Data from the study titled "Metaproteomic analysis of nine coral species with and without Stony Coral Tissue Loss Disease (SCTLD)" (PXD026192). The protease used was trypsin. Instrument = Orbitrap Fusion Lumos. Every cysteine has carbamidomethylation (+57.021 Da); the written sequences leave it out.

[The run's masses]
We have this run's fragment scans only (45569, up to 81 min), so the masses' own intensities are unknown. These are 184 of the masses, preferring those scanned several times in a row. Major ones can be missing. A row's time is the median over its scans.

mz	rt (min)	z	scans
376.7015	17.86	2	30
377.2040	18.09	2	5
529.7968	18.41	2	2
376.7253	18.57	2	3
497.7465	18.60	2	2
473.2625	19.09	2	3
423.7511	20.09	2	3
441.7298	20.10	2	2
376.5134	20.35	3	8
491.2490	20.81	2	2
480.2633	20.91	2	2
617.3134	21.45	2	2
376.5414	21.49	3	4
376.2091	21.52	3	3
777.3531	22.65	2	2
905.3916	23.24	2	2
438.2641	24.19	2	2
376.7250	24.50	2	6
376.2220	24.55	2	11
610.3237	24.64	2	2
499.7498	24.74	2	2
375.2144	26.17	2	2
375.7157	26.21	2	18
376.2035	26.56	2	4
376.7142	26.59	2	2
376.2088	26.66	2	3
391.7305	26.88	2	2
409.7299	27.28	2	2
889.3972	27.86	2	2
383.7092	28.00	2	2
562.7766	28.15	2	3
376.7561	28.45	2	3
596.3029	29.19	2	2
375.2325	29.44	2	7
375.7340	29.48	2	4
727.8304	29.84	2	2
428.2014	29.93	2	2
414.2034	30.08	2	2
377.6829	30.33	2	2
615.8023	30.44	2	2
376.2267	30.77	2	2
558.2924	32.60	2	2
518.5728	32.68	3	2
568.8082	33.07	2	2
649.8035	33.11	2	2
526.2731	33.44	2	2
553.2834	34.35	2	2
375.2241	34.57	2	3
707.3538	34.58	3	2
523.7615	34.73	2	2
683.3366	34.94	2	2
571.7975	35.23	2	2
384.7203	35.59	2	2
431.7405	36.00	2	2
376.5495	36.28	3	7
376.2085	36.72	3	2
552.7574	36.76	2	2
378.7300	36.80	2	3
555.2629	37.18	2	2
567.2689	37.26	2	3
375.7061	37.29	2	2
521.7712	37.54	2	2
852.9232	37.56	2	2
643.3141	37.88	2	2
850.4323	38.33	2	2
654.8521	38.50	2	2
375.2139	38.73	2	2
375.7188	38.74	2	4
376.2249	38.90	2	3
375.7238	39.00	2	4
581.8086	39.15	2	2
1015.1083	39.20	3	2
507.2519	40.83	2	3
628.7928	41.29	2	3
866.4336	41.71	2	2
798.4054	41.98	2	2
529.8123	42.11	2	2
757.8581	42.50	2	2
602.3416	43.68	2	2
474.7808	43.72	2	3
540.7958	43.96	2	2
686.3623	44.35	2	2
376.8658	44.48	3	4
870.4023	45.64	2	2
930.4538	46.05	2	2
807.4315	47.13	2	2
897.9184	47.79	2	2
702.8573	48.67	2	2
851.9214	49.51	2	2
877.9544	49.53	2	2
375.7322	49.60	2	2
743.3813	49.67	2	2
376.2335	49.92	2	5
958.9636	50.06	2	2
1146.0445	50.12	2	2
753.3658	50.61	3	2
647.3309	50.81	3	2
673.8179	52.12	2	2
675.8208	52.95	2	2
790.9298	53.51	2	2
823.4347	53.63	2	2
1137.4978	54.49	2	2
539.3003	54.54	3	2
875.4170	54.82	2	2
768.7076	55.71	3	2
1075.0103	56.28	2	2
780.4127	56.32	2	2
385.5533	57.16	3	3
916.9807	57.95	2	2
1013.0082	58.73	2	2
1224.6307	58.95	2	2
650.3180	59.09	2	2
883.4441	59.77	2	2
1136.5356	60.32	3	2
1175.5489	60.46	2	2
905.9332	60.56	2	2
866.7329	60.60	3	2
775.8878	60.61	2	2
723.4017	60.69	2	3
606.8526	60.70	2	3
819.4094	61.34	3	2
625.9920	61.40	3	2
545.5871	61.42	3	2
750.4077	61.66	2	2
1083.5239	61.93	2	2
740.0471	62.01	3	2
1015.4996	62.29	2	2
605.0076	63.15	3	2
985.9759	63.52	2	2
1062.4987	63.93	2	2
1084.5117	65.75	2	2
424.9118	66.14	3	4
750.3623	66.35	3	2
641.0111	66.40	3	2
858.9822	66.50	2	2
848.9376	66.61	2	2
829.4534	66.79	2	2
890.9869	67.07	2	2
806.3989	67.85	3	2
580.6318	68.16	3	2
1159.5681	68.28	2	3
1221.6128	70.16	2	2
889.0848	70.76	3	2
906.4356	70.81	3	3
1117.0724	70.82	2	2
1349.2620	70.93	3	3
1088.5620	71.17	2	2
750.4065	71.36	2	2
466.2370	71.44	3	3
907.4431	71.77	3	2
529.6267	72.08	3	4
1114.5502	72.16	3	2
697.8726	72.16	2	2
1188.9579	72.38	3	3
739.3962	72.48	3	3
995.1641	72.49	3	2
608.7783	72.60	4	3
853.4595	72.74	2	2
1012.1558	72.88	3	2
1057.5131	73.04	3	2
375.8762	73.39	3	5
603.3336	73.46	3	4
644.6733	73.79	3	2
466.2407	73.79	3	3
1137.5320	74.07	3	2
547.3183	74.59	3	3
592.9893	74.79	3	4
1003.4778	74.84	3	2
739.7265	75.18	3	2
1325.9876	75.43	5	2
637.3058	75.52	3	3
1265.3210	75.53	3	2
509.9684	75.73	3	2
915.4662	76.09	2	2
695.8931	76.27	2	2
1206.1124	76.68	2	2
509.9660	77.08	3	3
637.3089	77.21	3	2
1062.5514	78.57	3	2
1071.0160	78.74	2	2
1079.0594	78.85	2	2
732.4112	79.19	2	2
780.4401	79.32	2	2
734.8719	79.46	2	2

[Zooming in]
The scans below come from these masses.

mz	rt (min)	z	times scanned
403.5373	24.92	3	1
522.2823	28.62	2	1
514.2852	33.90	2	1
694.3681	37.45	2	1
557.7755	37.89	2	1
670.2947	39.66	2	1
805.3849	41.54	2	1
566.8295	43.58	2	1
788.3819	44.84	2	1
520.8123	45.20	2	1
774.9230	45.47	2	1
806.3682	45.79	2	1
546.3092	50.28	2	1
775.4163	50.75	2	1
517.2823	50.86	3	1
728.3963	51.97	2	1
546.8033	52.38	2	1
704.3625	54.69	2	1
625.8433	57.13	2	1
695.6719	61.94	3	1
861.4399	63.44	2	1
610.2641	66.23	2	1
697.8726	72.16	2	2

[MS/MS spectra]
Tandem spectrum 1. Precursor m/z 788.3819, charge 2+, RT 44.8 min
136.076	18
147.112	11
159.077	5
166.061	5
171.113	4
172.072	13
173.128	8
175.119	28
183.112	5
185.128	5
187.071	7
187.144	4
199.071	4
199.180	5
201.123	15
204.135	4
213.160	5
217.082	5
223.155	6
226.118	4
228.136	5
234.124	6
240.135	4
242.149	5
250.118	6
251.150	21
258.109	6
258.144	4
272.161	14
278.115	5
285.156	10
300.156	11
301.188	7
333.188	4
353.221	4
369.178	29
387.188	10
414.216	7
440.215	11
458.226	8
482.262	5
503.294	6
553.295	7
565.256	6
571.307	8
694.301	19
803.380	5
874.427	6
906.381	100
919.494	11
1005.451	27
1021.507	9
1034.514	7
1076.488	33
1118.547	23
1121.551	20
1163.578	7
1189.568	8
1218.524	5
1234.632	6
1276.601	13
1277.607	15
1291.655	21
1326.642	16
Peptide: DALSLAVPDETSSDR
Est. probability: 0.99
Also possible: n/a
Marked peaks: 175.12: y1+ | 565.26: y5+ | 694.30: y6+ | 906.38: y8+ | 1005.45: y9+ | 1076.49: y10+ | 1189.57: y11+ | 1276.60: y12+ | 187.07: b2+ | 300.16: b3+ | 387.19: b4+ | 571.31: b6+ | 369.18: b4-H2O+ | 482.26: b5-H2O+ | 553.30: b6-H2O+ | 159.08: a2+ | 272.16: a3+ | 171.11: int. AV | 173.13: int. LS-CO | 183.11: int. LS-H2O | 185.13: int. AL | 201.12: int. LS | 1277.61: y12+ isotope

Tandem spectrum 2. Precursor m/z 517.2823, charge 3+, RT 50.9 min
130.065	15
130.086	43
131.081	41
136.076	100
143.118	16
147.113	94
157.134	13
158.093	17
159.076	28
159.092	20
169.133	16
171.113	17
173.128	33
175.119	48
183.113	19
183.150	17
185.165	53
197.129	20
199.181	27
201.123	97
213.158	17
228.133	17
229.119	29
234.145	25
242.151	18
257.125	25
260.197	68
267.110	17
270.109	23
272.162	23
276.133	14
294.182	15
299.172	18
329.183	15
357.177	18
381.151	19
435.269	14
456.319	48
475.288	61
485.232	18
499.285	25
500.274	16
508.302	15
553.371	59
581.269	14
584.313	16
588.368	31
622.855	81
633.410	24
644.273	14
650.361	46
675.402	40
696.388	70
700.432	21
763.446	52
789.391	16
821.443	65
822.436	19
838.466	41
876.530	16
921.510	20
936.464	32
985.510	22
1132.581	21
Peptide: N(+0.98)LQQVQYSIGALSK
Est. probability: 0.90
Also possible: n/a
Marked peaks: 147.11: y1+ | 234.15: y2+ | 475.29: y5+ | 588.37: y6+ | 675.40: y7+ | 838.47: y8+ | 229.12: b2+ | 357.18: b3+ | 485.23: b4+ | 584.31: b5+ | 1132.58: b10+ | 130.09: y1-NH3+ | 821.44: y8-NH3+ | 201.12: a2+ | 329.18: a3+ | 242.15: int. IGA | 272.16: int. ALS | 136.08: immonium Y

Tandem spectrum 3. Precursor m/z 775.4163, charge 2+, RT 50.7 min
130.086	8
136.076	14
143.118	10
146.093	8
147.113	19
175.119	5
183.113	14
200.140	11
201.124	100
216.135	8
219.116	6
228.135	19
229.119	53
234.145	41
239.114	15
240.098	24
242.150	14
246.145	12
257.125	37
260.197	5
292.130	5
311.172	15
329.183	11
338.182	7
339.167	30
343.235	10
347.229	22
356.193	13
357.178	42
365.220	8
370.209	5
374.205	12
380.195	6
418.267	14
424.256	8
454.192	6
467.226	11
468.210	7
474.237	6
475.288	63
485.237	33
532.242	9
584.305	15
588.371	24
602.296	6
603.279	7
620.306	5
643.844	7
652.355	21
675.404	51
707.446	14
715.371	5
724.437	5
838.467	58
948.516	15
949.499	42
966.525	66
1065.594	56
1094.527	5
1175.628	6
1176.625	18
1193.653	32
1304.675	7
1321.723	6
Same neutral mass as scan 2, in a different charge state and at about the same time. Shared peaks include that scan's b4+, b5+, y1+, y2+, y5+, y6+, y7+ and y8+.
Peptide: N(+0.98)LQQVQYSIGALSK
Est. probability: 0.98
Also possible: n/a
Marked peaks: 147.11: y1+ | 234.15: y2+ | 347.23: y3+ | 418.27: y4+ | 475.29: y5+ | 588.37: y6+ | 675.40: y7+ | 838.47: y8+ | 966.53: y9+ | 1065.59: y10+ | 1193.65: y11+ | 1321.72: y12+ | 229.12: b2+ | 357.18: b3+ | 485.24: b4+ | 584.31: b5+ | 130.09: y1-NH3+ | 216.14: y2-H2O+ | 948.52: y9-H2O+ | 949.50: y9-NH3+ | 1176.63: y11-NH3+ | 1304.68: y12-NH3+ | 652.36: y12-H2O++ | 339.17: b3-H2O+ | 467.23: b4-H2O+ | 468.21: b4-NH3+ | 201.12: a2+ | 329.18: a3+ | 200.14: int. QV-CO | 228.14: int. QV | 242.15: int. LQ | 257.13: int. QQ | 292.13: int. QY | 356.19: int. QQV | 370.21: int. LQQ | 136.08: immonium Y

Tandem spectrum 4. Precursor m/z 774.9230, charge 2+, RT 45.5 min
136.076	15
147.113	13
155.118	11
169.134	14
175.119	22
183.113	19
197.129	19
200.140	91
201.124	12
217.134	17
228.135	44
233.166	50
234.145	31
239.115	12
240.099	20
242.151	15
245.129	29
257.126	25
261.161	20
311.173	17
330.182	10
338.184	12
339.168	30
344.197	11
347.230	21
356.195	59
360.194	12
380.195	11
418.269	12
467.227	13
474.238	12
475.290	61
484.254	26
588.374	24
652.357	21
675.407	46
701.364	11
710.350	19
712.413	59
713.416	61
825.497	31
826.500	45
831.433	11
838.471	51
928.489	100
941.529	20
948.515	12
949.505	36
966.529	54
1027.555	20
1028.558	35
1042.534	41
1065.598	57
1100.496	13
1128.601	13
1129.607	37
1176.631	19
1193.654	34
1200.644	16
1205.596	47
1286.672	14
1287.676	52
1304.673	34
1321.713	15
Compared with scan 3, the neutral mass is about 0.99 Da lighter. Recurring here: that scan's y5+, y6+, y7+, y8+, y9+, y10+, y11+ and y12+. Shifted by that mass: that scan's b2+ to 228.14, b3+ to 356.20, b4+ to 484.25.
Peptide: NLQQVQYSIGALSK
Est. probability: 0.99
Also possible: n/a
Marked peaks: 147.11: y1+ | 234.15: y2+ | 347.23: y3+ | 418.27: y4+ | 475.29: y5+ | 588.37: y6+ | 675.41: y7+ | 838.47: y8+ | 966.53: y9+ | 1065.60: y10+ | 1193.65: y11+ | 1321.71: y12+ | 228.14: b2+ | 356.20: b3+ | 484.25: b4+ | 948.52: y9-H2O+ | 949.51: y9-NH3+ | 1176.63: y11-NH3+ | 652.36: y12-H2O++ | 338.18: b3-H2O+ | 339.17: b3-NH3+ | 467.23: b4-NH3+ | 200.14: a2+ | 183.11: int. SI-H2O | 201.12: int. SI | 242.15: int. LQ | 257.13: int. QQ | 136.08: immonium Y

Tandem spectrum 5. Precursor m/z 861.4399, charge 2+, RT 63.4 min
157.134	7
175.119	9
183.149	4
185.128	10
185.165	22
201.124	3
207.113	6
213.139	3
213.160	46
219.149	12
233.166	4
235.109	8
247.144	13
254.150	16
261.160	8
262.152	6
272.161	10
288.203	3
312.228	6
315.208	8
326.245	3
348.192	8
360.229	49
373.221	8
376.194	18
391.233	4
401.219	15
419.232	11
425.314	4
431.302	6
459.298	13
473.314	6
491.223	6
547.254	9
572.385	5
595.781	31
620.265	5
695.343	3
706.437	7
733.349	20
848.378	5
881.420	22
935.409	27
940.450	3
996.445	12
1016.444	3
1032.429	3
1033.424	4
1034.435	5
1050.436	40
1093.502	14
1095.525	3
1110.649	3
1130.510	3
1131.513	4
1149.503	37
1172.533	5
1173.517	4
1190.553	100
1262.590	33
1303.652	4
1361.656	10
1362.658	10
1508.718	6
Peptide: unassigned

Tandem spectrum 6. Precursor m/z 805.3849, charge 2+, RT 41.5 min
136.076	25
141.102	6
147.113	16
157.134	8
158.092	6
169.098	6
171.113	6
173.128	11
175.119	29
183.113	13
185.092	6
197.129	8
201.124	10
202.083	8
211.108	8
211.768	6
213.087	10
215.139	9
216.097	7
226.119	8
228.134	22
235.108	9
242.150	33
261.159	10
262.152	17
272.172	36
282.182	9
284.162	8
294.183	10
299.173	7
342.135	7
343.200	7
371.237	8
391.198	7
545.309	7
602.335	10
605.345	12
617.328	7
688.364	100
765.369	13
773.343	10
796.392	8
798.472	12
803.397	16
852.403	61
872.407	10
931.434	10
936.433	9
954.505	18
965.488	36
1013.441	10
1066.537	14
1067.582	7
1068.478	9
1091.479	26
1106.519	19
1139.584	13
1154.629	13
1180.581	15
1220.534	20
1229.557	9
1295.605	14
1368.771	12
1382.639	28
Peptide: LNSDNTLSCSFVPR
Est. probability: 0.99
Also possible: n/a
Marked peaks: 175.12: y1+ | 272.17: y2+ | 371.24: y3+ | 605.35: y5+ | 765.37: y6+ | 852.40: y7+ | 965.49: y8+ | 1066.54: y9+ | 1180.58: y10+ | 1295.61: y11+ | 1382.64: y12+ | 228.13: b2+ | 158.09: y1-NH3+ | 211.11: b2-NH3+

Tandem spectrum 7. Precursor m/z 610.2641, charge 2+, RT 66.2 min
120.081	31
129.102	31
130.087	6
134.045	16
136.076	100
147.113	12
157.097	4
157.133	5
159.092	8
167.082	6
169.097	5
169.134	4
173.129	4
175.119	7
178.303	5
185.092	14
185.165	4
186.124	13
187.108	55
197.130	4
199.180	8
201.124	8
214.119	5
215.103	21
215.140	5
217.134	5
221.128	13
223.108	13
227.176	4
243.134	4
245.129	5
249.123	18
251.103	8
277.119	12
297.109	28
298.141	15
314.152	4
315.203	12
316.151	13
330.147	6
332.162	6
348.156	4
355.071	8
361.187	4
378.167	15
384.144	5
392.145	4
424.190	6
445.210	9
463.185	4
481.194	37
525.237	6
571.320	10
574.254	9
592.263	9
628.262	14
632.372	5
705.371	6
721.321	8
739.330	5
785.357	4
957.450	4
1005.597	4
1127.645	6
Peptide: DVTFEFPSYD
Est. probability: 0.99
Also possible: n/a
Marked peaks: 134.05: y1+ | 297.11: y2+ | 384.14: y3+ | 481.19: y4+ | 628.26: y5+ | 215.10: b2+ | 316.15: b3+ | 592.26: b5+ | 739.33: b6+ | 463.19: y4-H2O+ | 298.14: b3-H2O+ | 445.21: b4-H2O+ | 574.25: b5-H2O+ | 721.32: b6-H2O+ | 187.11: a2+ | 157.10: int. PS-CO | 167.08: int. PS-H2O | 173.13: int. VT-CO | 185.09: int. PS | 201.12: int. VT | 217.13: int. FP-CO | 221.13: int. TF-CO | 223.11: int. SY-CO | 245.13: int. FP | 249.12: int. TF | 251.10: int. SY | 277.12: int. FE | 314.15: int. FPS-H2O | 330.15: int. PSY-H2O | 332.16: int. FPS | 348.16: int. PSY | 378.17: int. TFE | 424.19: int. FEF | 525.24: int. TFEF | 120.08: immonium F | 136.08: immonium Y

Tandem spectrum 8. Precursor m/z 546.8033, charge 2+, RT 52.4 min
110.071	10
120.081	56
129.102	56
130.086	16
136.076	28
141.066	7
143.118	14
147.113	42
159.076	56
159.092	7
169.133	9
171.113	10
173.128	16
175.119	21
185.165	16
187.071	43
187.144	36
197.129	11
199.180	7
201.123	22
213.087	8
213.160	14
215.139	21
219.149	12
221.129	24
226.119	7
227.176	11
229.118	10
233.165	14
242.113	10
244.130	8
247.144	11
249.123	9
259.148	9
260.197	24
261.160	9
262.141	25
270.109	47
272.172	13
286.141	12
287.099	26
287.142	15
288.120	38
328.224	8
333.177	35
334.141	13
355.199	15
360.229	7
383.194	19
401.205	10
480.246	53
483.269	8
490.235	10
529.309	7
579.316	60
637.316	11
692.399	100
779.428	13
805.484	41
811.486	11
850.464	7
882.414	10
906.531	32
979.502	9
Peptide: DATILVFAN(+0.98)K
Est. probability: 0.99
Also possible: n/a
Marked peaks: 147.11: y1+ | 262.14: y2+ | 333.18: y3+ | 480.25: y4+ | 579.32: y5+ | 692.40: y6+ | 805.48: y7+ | 906.53: y8+ | 187.07: b2+ | 288.12: b3+ | 401.21: b4+ | 129.10: y1-H2O+ | 130.09: y1-NH3+ | 244.13: y2-H2O+ | 270.11: b3-H2O+ | 383.19: b4-H2O+ | 159.08: a2+ | 185.17: int. LV-CO | 187.14: int. TI-CO | 197.13: int. TI-H2O | 199.18: int. IL-CO | 213.16: int. LV | 215.14: int. TI | 219.15: int. VF-CO | 227.18: int. IL | 247.14: int. VF | 328.22: int. TIL | 334.14: int. FAN(+0.98) | 360.23: int. LVF | 120.08: immonium F

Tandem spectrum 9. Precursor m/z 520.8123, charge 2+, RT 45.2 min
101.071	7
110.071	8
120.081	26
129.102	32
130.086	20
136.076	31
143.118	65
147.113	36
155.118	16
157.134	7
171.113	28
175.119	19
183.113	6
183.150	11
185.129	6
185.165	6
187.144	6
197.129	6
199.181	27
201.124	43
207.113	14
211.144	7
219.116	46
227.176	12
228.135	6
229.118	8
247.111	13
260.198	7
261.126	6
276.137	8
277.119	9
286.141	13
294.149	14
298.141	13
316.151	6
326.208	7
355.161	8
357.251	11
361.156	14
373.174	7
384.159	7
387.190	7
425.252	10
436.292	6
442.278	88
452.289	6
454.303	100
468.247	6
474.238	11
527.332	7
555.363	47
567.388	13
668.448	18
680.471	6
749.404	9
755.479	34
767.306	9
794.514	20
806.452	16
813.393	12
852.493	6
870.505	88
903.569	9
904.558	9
Peptide: M(+15.99)VNLLPPLK
Est. probability: 0.99
Also possible: n/a
Marked peaks: 147.11: y1+ | 260.20: y2+ | 357.25: y3+ | 454.30: y4+ | 567.39: y5+ | 680.47: y6+ | 794.51: y7+ | 247.11: b2+ | 361.16: b3+ | 474.24: b4+ | 129.10: y1-H2O+ | 130.09: y1-NH3+ | 436.29: y4-H2O+ | 183.11: b2-CH4SO+ | 219.12: a2+

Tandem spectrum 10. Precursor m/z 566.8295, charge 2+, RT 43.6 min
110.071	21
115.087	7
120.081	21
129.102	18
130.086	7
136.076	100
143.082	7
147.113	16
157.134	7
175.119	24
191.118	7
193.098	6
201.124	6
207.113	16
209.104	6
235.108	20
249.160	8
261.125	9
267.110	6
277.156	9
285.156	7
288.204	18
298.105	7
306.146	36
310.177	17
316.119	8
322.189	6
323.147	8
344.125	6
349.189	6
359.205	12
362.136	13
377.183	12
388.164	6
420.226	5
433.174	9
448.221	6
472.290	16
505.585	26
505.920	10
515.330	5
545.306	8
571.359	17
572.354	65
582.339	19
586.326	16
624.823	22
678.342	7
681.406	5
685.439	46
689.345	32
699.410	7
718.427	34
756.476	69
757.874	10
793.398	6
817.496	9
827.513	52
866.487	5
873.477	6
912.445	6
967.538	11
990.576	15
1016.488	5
Peptide: AAYAALGQVLR
Est. probability: 0.99
Also possible: n/a
Marked peaks: 175.12: y1+ | 288.20: y2+ | 515.33: y4+ | 572.35: y5+ | 685.44: y6+ | 756.48: y7+ | 827.51: y8+ | 990.58: y9+ | 143.08: b2+ | 306.15: b3+ | 377.18: b4+ | 448.22: b5+ | 115.09: a2+ | 349.19: a4+ | 420.23: a5+ | 207.11: int. AY-CO | 235.11: int. AY | 285.16: int. GQV | 136.08: immonium Y

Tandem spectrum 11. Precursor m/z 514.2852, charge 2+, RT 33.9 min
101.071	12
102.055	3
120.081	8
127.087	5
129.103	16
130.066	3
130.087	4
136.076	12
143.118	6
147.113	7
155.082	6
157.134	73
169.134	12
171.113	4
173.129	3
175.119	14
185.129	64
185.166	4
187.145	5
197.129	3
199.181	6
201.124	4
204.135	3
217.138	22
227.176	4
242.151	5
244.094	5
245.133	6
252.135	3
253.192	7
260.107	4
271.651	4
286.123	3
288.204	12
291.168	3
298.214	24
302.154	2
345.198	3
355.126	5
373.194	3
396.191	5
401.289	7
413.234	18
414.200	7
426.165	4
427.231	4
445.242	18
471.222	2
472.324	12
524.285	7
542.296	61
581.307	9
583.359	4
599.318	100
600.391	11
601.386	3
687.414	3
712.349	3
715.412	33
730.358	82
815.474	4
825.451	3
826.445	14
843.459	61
Peptide: ALIMGPPGSGK
Est. probability: 0.98
Also possible: n/a
Marked peaks: 147.11: y1+ | 204.14: y2+ | 291.17: y3+ | 445.24: y5+ | 542.30: y6+ | 271.65: y6++ | 599.32: y7+ | 730.36: y8+ | 185.13: b2+ | 298.21: b3+ | 129.10: y1-H2O+ | 130.09: y1-NH3+ | 427.23: y5-H2O+ | 524.29: y6-H2O+ | 581.31: y7-H2O+ | 712.35: y8-H2O+ | 157.13: a2+ | 127.09: int. GP-CO | 155.08: int. GP | 199.18: int. LI-CO | 217.14: int. IM-CO | 227.18: int. LI | 245.13: int. IM | 252.14: int. GPP | 286.12: int. MGP | 302.15: int. IMG | 396.19: int. PPGSG

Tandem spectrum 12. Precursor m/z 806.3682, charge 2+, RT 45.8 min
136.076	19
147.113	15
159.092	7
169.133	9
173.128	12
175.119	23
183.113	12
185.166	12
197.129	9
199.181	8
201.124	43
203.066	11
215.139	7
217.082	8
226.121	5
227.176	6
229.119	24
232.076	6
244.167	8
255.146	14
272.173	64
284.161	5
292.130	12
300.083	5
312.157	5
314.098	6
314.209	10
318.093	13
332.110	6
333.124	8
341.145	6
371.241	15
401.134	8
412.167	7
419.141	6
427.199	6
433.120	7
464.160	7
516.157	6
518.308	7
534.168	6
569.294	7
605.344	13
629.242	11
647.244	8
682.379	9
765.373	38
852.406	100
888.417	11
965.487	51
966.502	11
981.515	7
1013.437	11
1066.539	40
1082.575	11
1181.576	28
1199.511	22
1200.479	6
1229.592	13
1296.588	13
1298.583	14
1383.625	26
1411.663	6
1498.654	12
Against scan 6, the neutral mass is about 1.97 Da heavier. The peaks in common include that scan's y1+, y2+, y3+, y5+, y6+, y7+, y8+ and y9+.
Peptide: LN(+0.98)SDN(+0.98)TLSCSFVPR
Est. probability: 0.99
Also possible: n/a
Marked peaks: 175.12: y1+ | 272.17: y2+ | 371.24: y3+ | 518.31: y4+ | 605.34: y5+ | 765.37: y6+ | 852.41: y7+ | 965.49: y8+ | 1066.54: y9+ | 1181.58: y10+ | 1296.59: y11+ | 1383.63: y12+ | 1498.65: y13+ | 229.12: b2+ | 255.15: y2-NH3+ | 629.24: b6-H2O+ | 201.12: a2+ | 169.13: int. VP-CO | 197.13: int. VP | 203.07: int. N(+0.98)S | 215.14: int. TL | 217.08: int. N(+0.98)T | 300.08: int. N(+0.98)SD-H2O | 314.10: int. DN(+0.98)T-H2O | 318.09: int. N(+0.98)SD | 332.11: int. DN(+0.98)T | 419.14: int. SDN(+0.98)T | 433.12: int. N(+0.98)SDN(+0.98)

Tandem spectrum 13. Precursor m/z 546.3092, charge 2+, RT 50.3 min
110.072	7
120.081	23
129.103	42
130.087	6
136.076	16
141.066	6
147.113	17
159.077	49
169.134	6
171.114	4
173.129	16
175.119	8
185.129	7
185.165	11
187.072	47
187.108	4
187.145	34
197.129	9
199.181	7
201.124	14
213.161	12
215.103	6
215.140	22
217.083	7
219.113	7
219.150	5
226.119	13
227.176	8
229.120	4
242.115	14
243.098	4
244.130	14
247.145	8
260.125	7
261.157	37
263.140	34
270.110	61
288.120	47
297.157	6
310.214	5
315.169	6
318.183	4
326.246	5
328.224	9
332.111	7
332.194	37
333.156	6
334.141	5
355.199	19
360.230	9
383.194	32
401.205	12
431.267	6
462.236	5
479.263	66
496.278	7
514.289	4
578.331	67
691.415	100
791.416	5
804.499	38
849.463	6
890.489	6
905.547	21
Compared with scan 8, the neutral mass is about 0.99 Da lighter. Recurring here: scan 8's b2+, b3+, b4+ and y1+. Shifted by that mass: that scan's y2+ to 261.16, y3+ to 332.19, y4+ to 479.26, y5+ to 578.33, y6+ to 691.42.
Peptide: DATILVFANK
Est. probability: 0.99
Also possible: n/a
Marked peaks: 147.11: y1+ | 261.16: y2+ | 332.19: y3+ | 479.26: y4+ | 578.33: y5+ | 691.42: y6+ | 804.50: y7+ | 905.55: y8+ | 187.07: b2+ | 288.12: b3+ | 401.21: b4+ | 514.29: b5+ | 129.10: y1-H2O+ | 130.09: y1-NH3+ | 244.13: y2-NH3+ | 315.17: y3-NH3+ | 462.24: y4-NH3+ | 270.11: b3-H2O+ | 383.19: b4-H2O+ | 496.28: b5-H2O+ | 159.08: a2+ | 260.13: a3+ | 185.17: int. LV-CO | 187.15: int. TI-CO | 197.13: int. TI-H2O | 199.18: int. IL-CO | 213.16: int. LV | 215.14: int. TI | 219.11: int. FA | 219.15: int. VF-CO | 227.18: int. IL | 247.15: int. VF | 310.21: int. TIL-H2O | 318.18: int. VFA | 326.25: int. ILV | 328.22: int. TIL | 333.16: int. FAN | 360.23: int. LVF | 431.27: int. LVFA | 120.08: immonium F

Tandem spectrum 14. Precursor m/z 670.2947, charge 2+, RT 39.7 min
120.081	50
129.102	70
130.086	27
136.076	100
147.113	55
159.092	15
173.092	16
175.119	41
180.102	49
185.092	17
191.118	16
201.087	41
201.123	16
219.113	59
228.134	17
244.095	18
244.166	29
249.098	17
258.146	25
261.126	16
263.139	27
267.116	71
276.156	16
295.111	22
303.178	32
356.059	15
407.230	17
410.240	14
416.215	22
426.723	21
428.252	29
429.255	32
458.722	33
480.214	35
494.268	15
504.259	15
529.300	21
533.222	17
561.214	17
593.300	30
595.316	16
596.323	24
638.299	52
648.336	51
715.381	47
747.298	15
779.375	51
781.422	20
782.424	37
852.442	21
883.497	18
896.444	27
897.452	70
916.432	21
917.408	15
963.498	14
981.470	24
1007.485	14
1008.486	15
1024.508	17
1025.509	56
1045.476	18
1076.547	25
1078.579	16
Peptide: YMEHWLGM(+15.99)EK
Est. probability: 0.99
Also possible: n/a
Marked peaks: 147.11: y1+ | 276.16: y2+ | 480.21: y4+ | 593.30: y5+ | 779.38: y6+ | 916.43: y7+ | 458.72: y7++ | 1045.48: y8+ | 295.11: b2+ | 561.21: b4+ | 747.30: b5+ | 917.41: b7+ | 129.10: y1-H2O+ | 130.09: y1-NH3+ | 258.15: y2-H2O+ | 416.22: y4-CH4SO+ | 529.30: y5-CH4SO+ | 715.38: y6-CH4SO+ | 852.44: y7-CH4SO+ | 426.72: y7-CH4SO++ | 267.12: a2+ | 533.22: a4+ | 638.30: precursor-CH4SO++ | 136.08: immonium Y | 159.09: immonium W

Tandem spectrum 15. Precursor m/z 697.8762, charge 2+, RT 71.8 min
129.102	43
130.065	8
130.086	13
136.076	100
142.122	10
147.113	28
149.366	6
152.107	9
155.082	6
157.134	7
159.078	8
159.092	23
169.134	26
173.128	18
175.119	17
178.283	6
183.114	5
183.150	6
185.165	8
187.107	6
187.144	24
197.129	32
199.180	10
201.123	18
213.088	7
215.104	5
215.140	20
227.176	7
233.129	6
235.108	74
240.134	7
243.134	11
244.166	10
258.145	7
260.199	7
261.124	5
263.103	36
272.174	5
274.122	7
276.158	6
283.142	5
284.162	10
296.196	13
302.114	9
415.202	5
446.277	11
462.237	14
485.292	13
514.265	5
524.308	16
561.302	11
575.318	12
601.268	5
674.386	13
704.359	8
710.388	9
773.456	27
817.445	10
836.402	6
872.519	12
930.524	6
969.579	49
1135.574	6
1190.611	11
Peptide: DFYPVVLDWLK
Est. probability: 0.99
Also possible: n/a
Marked peaks: 147.11: y1+ | 260.20: y2+ | 446.28: y3+ | 561.30: y4+ | 674.39: y5+ | 773.46: y6+ | 872.52: y7+ | 969.58: y8+ | 485.29: y8++ | 263.10: b2+ | 129.10: y1-H2O+ | 130.09: y1-NH3+ | 235.11: a2+ | 169.13: int. PV-CO | 197.13: int. PV | 233.13: int. YP-CO | 261.12: int. YP | 296.20: int. PVV | 302.11: int. DW | 514.27: int. VLDW | 524.31: int. PVVLD | 710.39: int. PVVLDW | 136.08: immonium Y | 159.09: immonium W

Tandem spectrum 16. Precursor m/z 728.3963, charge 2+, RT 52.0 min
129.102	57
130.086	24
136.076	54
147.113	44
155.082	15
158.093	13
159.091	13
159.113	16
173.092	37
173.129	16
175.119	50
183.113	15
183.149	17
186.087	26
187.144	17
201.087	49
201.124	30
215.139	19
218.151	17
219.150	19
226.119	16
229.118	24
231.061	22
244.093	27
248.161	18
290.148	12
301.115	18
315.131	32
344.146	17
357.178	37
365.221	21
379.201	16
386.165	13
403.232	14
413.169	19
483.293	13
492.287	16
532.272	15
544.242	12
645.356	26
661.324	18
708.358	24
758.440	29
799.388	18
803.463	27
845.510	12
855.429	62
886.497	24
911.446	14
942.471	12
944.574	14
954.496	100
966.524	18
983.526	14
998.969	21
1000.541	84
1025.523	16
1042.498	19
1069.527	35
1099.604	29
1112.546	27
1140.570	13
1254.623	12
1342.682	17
Peptide: IDQVNQLLELDR
Est. probability: 0.99
Also possible: n/a
Marked peaks: 175.12: y1+ | 290.15: y2+ | 403.23: y3+ | 532.27: y4+ | 645.36: y5+ | 758.44: y6+ | 886.50: y7+ | 1000.54: y8+ | 1099.60: y9+ | 1342.68: y11+ | 229.12: b2+ | 357.18: b3+ | 158.09: y1-NH3+ | 201.12: a2+

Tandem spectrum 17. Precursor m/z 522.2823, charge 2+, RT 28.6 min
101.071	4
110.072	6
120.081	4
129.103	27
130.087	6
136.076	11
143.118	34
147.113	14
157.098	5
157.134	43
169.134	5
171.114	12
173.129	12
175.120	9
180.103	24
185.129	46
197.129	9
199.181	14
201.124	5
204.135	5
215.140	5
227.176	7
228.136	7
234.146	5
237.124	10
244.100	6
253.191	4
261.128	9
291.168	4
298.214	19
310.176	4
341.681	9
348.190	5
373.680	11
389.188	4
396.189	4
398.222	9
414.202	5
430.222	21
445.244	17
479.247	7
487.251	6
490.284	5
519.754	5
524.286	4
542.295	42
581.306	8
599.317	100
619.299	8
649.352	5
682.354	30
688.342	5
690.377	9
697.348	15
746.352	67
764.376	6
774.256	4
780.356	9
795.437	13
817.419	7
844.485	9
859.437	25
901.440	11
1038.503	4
Against scan 11, the neutral mass is about 15.99 Da heavier. Shared peaks include scan 11's b2+, b3+, y1+, y2+, y3+ and y6+. Moved by the same mass: scan 11's y8+ to 746.35.
Peptide: ALIM(+15.99)GPPGSGK
Est. probability: 0.98
Also possible: n/a
Marked peaks: 147.11: y1+ | 204.14: y2+ | 291.17: y3+ | 348.19: y4+ | 542.30: y6+ | 746.35: y8+ | 373.68: y8++ | 859.44: y9+ | 430.22: y9++ | 185.13: b2+ | 298.21: b3+ | 129.10: y1-H2O+ | 130.09: y1-NH3+ | 524.29: y6-H2O+ | 682.35: y8-CH4SO+ | 341.68: y8-CH4SO++ | 795.44: y9-CH4SO+ | 398.22: y9-CH4SO++ | 157.13: a2+ | 490.28: precursor-CH4SO++ | 199.18: int. LI-CO | 227.18: int. LI | 261.13: int. IM(+15.99) | 396.19: int. PPGSG

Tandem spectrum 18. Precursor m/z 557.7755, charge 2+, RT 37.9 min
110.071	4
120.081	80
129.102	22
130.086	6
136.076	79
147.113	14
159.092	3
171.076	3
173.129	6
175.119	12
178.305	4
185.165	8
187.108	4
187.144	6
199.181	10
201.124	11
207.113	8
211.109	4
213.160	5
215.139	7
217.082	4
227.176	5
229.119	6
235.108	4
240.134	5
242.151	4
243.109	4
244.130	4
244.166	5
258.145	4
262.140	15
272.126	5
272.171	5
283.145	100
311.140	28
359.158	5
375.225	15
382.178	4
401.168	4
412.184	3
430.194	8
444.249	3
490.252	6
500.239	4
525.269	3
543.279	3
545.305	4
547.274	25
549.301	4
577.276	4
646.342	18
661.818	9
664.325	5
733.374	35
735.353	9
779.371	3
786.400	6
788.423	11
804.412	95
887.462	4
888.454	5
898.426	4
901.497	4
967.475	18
Peptide: FYASVGDIDK
Est. probability: 0.99
Also possible: n/a
Marked peaks: 147.11: y1+ | 262.14: y2+ | 375.23: y3+ | 490.25: y4+ | 547.27: y5+ | 646.34: y6+ | 733.37: y7+ | 804.41: y8+ | 967.48: y9+ | 311.14: b2+ | 382.18: b3+ | 129.10: y1-H2O+ | 130.09: y1-NH3+ | 244.13: y2-H2O+ | 786.40: y8-H2O+ | 283.15: a2+ | 187.11: int. SV | 201.12: int. DI-CO | 207.11: int. YA-CO | 229.12: int. DI | 235.11: int. YA | 240.13: int. ASV-H2O | 258.15: int. ASV | 272.13: int. VGD | 359.16: int. SVGD | 401.17: int. GDID | 120.08: immonium F | 136.08: immonium Y

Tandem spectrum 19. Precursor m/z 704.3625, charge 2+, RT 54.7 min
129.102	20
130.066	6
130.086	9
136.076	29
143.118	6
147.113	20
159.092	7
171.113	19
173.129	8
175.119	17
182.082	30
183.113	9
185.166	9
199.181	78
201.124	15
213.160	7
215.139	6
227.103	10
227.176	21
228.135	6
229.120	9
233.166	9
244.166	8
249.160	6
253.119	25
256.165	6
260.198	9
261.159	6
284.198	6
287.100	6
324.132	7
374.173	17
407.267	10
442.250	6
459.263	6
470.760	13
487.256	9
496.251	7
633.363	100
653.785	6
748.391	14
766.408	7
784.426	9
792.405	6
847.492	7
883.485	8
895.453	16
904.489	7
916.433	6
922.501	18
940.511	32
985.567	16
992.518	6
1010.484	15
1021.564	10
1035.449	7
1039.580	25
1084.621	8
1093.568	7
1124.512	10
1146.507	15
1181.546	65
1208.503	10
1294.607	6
Peptide: LLGNN(+0.98)FDPEFIK
Est. probability: 0.95
Also possible: n/a
Marked peaks: 147.11: y1+ | 260.20: y2+ | 407.27: y3+ | 633.36: y5+ | 748.39: y6+ | 895.45: y7+ | 1010.48: y8+ | 1181.55: y10+ | 227.18: b2+ | 284.20: b3+ | 129.10: y1-H2O+ | 130.09: y1-NH3+ | 199.18: a2+ | 143.12: int. LG-CO | 171.11: int. LG | 227.10: int. PE | 233.17: int. FI-CO | 261.16: int. FI | 287.10: int. GNN(+0.98) | 374.17: int. PEF | 487.26: int. PEFI

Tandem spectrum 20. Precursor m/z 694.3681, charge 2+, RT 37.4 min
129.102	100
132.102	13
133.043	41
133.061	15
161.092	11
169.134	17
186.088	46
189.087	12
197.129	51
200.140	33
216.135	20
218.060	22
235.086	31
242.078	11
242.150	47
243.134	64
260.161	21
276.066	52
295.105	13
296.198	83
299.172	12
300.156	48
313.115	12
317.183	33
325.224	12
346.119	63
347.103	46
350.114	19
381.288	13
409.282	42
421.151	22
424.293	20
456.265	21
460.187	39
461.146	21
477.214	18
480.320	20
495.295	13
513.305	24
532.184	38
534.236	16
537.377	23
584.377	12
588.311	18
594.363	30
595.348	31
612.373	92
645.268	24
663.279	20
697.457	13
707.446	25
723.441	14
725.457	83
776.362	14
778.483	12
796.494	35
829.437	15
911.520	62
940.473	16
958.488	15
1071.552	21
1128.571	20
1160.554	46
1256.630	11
Peptide: TSKPVVIADCGQL
Est. probability: 0.98
Also possible: n/a
Marked peaks: 132.10: y1+ | 260.16: y2+ | 477.21: y4+ | 663.28: y6+ | 776.36: y7+ | 189.09: b2+ | 317.18: b3+ | 513.31: b5+ | 612.37: b6+ | 725.46: b7+ | 796.49: b8+ | 911.52: b9+ | 456.27: b9++ | 1071.55: b10+ | 1128.57: b11+ | 1256.63: b12+ | 242.15: y2-H2O+ | 243.13: y2-NH3+ | 460.19: y4-NH3+ | 645.27: y6-H2O+ | 299.17: b3-H2O+ | 300.16: b3-NH3+ | 495.30: b5-H2O+ | 594.36: b6-H2O+ | 595.35: b6-NH3+ | 707.45: b7-H2O+ | 778.48: b8-H2O+ | 161.09: a2+ | 584.38: a6+ | 169.13: int. PV-CO | 186.09: int. GQ | 197.13: int. PV | 216.14: int. SK | 218.06: int. CG | 276.07: int. DC | 296.20: int. PVV | 325.22: int. KPV | 346.12: int. CGQ | 347.10: int. ADC | 409.28: int. PVVI | 424.29: int. KPVV | 461.15: int. DCGQ | 480.32: int. PVVIA | 133.04: immonium C(cam)

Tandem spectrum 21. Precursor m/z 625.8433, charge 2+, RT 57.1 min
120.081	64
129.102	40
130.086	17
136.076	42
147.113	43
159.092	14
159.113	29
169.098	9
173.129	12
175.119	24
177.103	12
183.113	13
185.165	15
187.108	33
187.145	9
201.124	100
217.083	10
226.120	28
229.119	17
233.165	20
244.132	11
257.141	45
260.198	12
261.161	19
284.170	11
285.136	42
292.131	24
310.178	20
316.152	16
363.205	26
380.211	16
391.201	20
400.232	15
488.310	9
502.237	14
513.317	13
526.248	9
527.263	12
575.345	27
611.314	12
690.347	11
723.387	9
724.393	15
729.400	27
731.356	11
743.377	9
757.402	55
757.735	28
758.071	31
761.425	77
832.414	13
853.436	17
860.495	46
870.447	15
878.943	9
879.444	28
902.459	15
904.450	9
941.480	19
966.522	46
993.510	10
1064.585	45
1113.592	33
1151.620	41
Peptide: VSGFVWSEVLK
Est. probability: 0.99
Also possible: n/a
Marked peaks: 147.11: y1+ | 260.20: y2+ | 488.31: y4+ | 575.35: y5+ | 761.43: y6+ | 860.50: y7+ | 1064.59: y9+ | 1151.62: y10+ | 187.11: b2+ | 244.13: b3+ | 391.20: b4+ | 129.10: y1-H2O+ | 130.09: y1-NH3+ | 169.10: b2-H2O+ | 226.12: b3-H2O+ | 159.11: a2+ | 363.21: a4+ | 292.13: int. SGF | 316.15: int. SEV | 502.24: int. VWSE | 120.08: immonium F | 159.09: immonium W

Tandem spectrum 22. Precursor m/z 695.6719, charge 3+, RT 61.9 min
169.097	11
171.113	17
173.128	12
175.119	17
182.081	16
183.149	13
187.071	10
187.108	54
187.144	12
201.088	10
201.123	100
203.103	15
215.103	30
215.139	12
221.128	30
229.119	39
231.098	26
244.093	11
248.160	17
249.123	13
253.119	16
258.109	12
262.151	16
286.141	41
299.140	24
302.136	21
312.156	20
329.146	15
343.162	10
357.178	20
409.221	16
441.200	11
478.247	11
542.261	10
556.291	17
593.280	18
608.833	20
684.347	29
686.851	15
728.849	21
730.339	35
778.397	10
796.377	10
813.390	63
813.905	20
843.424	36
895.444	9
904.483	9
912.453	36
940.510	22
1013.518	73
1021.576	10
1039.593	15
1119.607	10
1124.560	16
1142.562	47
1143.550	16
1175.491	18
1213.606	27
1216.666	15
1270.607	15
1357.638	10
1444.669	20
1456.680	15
Peptide: DLTEAVN(+0.98)QAEGIIHDTETK
Est. probability: 0.95
Also possible: DLTEAVNQ(+0.98)AEGIIHDTETK 0.05
Marked peaks for the leading candidate: 248.16: y2+ | 478.25: y4+ | 593.28: y5+ | 730.34: y6+ | 843.42: y7+ | 1013.52: y9+ | 1142.56: y10+ | 1213.61: y11+ | 1456.68: y13+ | 728.85: y13++ | 778.40: y14++ | 813.91: y15++ | 229.12: b2+ | 1124.56: y10-H2O+ | 312.16: b3-H2O+ | 441.20: b4-H2O+ | 201.12: a2+ | 258.11: int. AEG | 286.14: int. AVN(+0.98) | 302.14: int. TEA | 329.15: int. QAE | 343.16: int. VN(+0.98)Q

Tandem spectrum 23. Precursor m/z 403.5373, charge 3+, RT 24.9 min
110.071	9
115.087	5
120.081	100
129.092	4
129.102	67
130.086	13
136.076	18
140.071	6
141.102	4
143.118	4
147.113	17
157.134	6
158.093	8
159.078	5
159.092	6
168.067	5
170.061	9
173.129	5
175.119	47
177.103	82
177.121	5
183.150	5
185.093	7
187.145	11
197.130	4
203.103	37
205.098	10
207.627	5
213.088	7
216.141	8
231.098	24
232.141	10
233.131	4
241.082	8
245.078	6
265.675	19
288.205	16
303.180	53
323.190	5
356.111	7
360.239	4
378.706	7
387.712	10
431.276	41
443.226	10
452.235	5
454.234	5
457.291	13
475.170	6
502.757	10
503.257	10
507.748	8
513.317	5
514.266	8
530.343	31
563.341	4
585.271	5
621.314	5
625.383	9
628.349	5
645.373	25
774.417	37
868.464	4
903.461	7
Peptide: GFTEDQ(+0.98)VKAGR
Est. probability: 0.90
Also possible: GFTEQ(+0.98)DVKAGR 0.05
Marked peaks for the leading candidate: 175.12: y1+ | 232.14: y2+ | 303.18: y3+ | 431.28: y4+ | 216.14: y4++ | 530.34: y5+ | 265.68: y5++ | 774.42: y7+ | 387.71: y7++ | 903.46: y8+ | 452.24: y8++ | 502.76: y9++ | 205.10: b2+ | 158.09: y1-NH3+ | 207.63: y4-NH3++ | 513.32: y5-NH3+ | 378.71: y7-H2O++ | 443.23: y8-H2O++ | 177.10: a2+ | 203.10: int. TE-CO | 213.09: int. TE-H2O | 231.10: int. TE | 245.08: int. ED | 475.17: int. TEDQ(+0.98) | 120.08: immonium F | 503.26: y9++ isotope

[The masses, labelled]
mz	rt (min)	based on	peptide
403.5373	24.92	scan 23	GFTEDQ(+0.98)VKAGR
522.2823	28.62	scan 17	ALIM(+15.99)GPPGSGK
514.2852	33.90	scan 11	ALIMGPPGSGK
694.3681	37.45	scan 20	TSKPVVIADCGQL
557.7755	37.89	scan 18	FYASVGDIDK
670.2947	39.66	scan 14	YMEHWLGM(+15.99)EK
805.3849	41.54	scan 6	LNSDNTLSCSFVPR
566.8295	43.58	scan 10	AAYAALGQVLR
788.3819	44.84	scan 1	DALSLAVPDETSSDR
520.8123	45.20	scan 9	M(+15.99)VNLLPPLK
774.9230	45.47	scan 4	NLQQVQYSIGALSK
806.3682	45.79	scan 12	LN(+0.98)SDN(+0.98)TLSCSFVPR
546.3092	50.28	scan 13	DATILVFANK
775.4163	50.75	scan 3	N(+0.98)LQQVQYSIGALSK
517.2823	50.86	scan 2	N(+0.98)LQQVQYSIGALSK
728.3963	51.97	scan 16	IDQVNQLLELDR
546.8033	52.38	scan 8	DATILVFAN(+0.98)K
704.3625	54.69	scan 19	LLGNN(+0.98)FDPEFIK
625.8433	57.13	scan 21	VSGFVWSEVLK
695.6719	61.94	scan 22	DLTEAVN(+0.98)QAEGIIHDTETK (site uncertain)
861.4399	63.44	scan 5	unknown
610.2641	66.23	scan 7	DVTFEFPSYD
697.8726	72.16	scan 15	DFYPVVLDWLK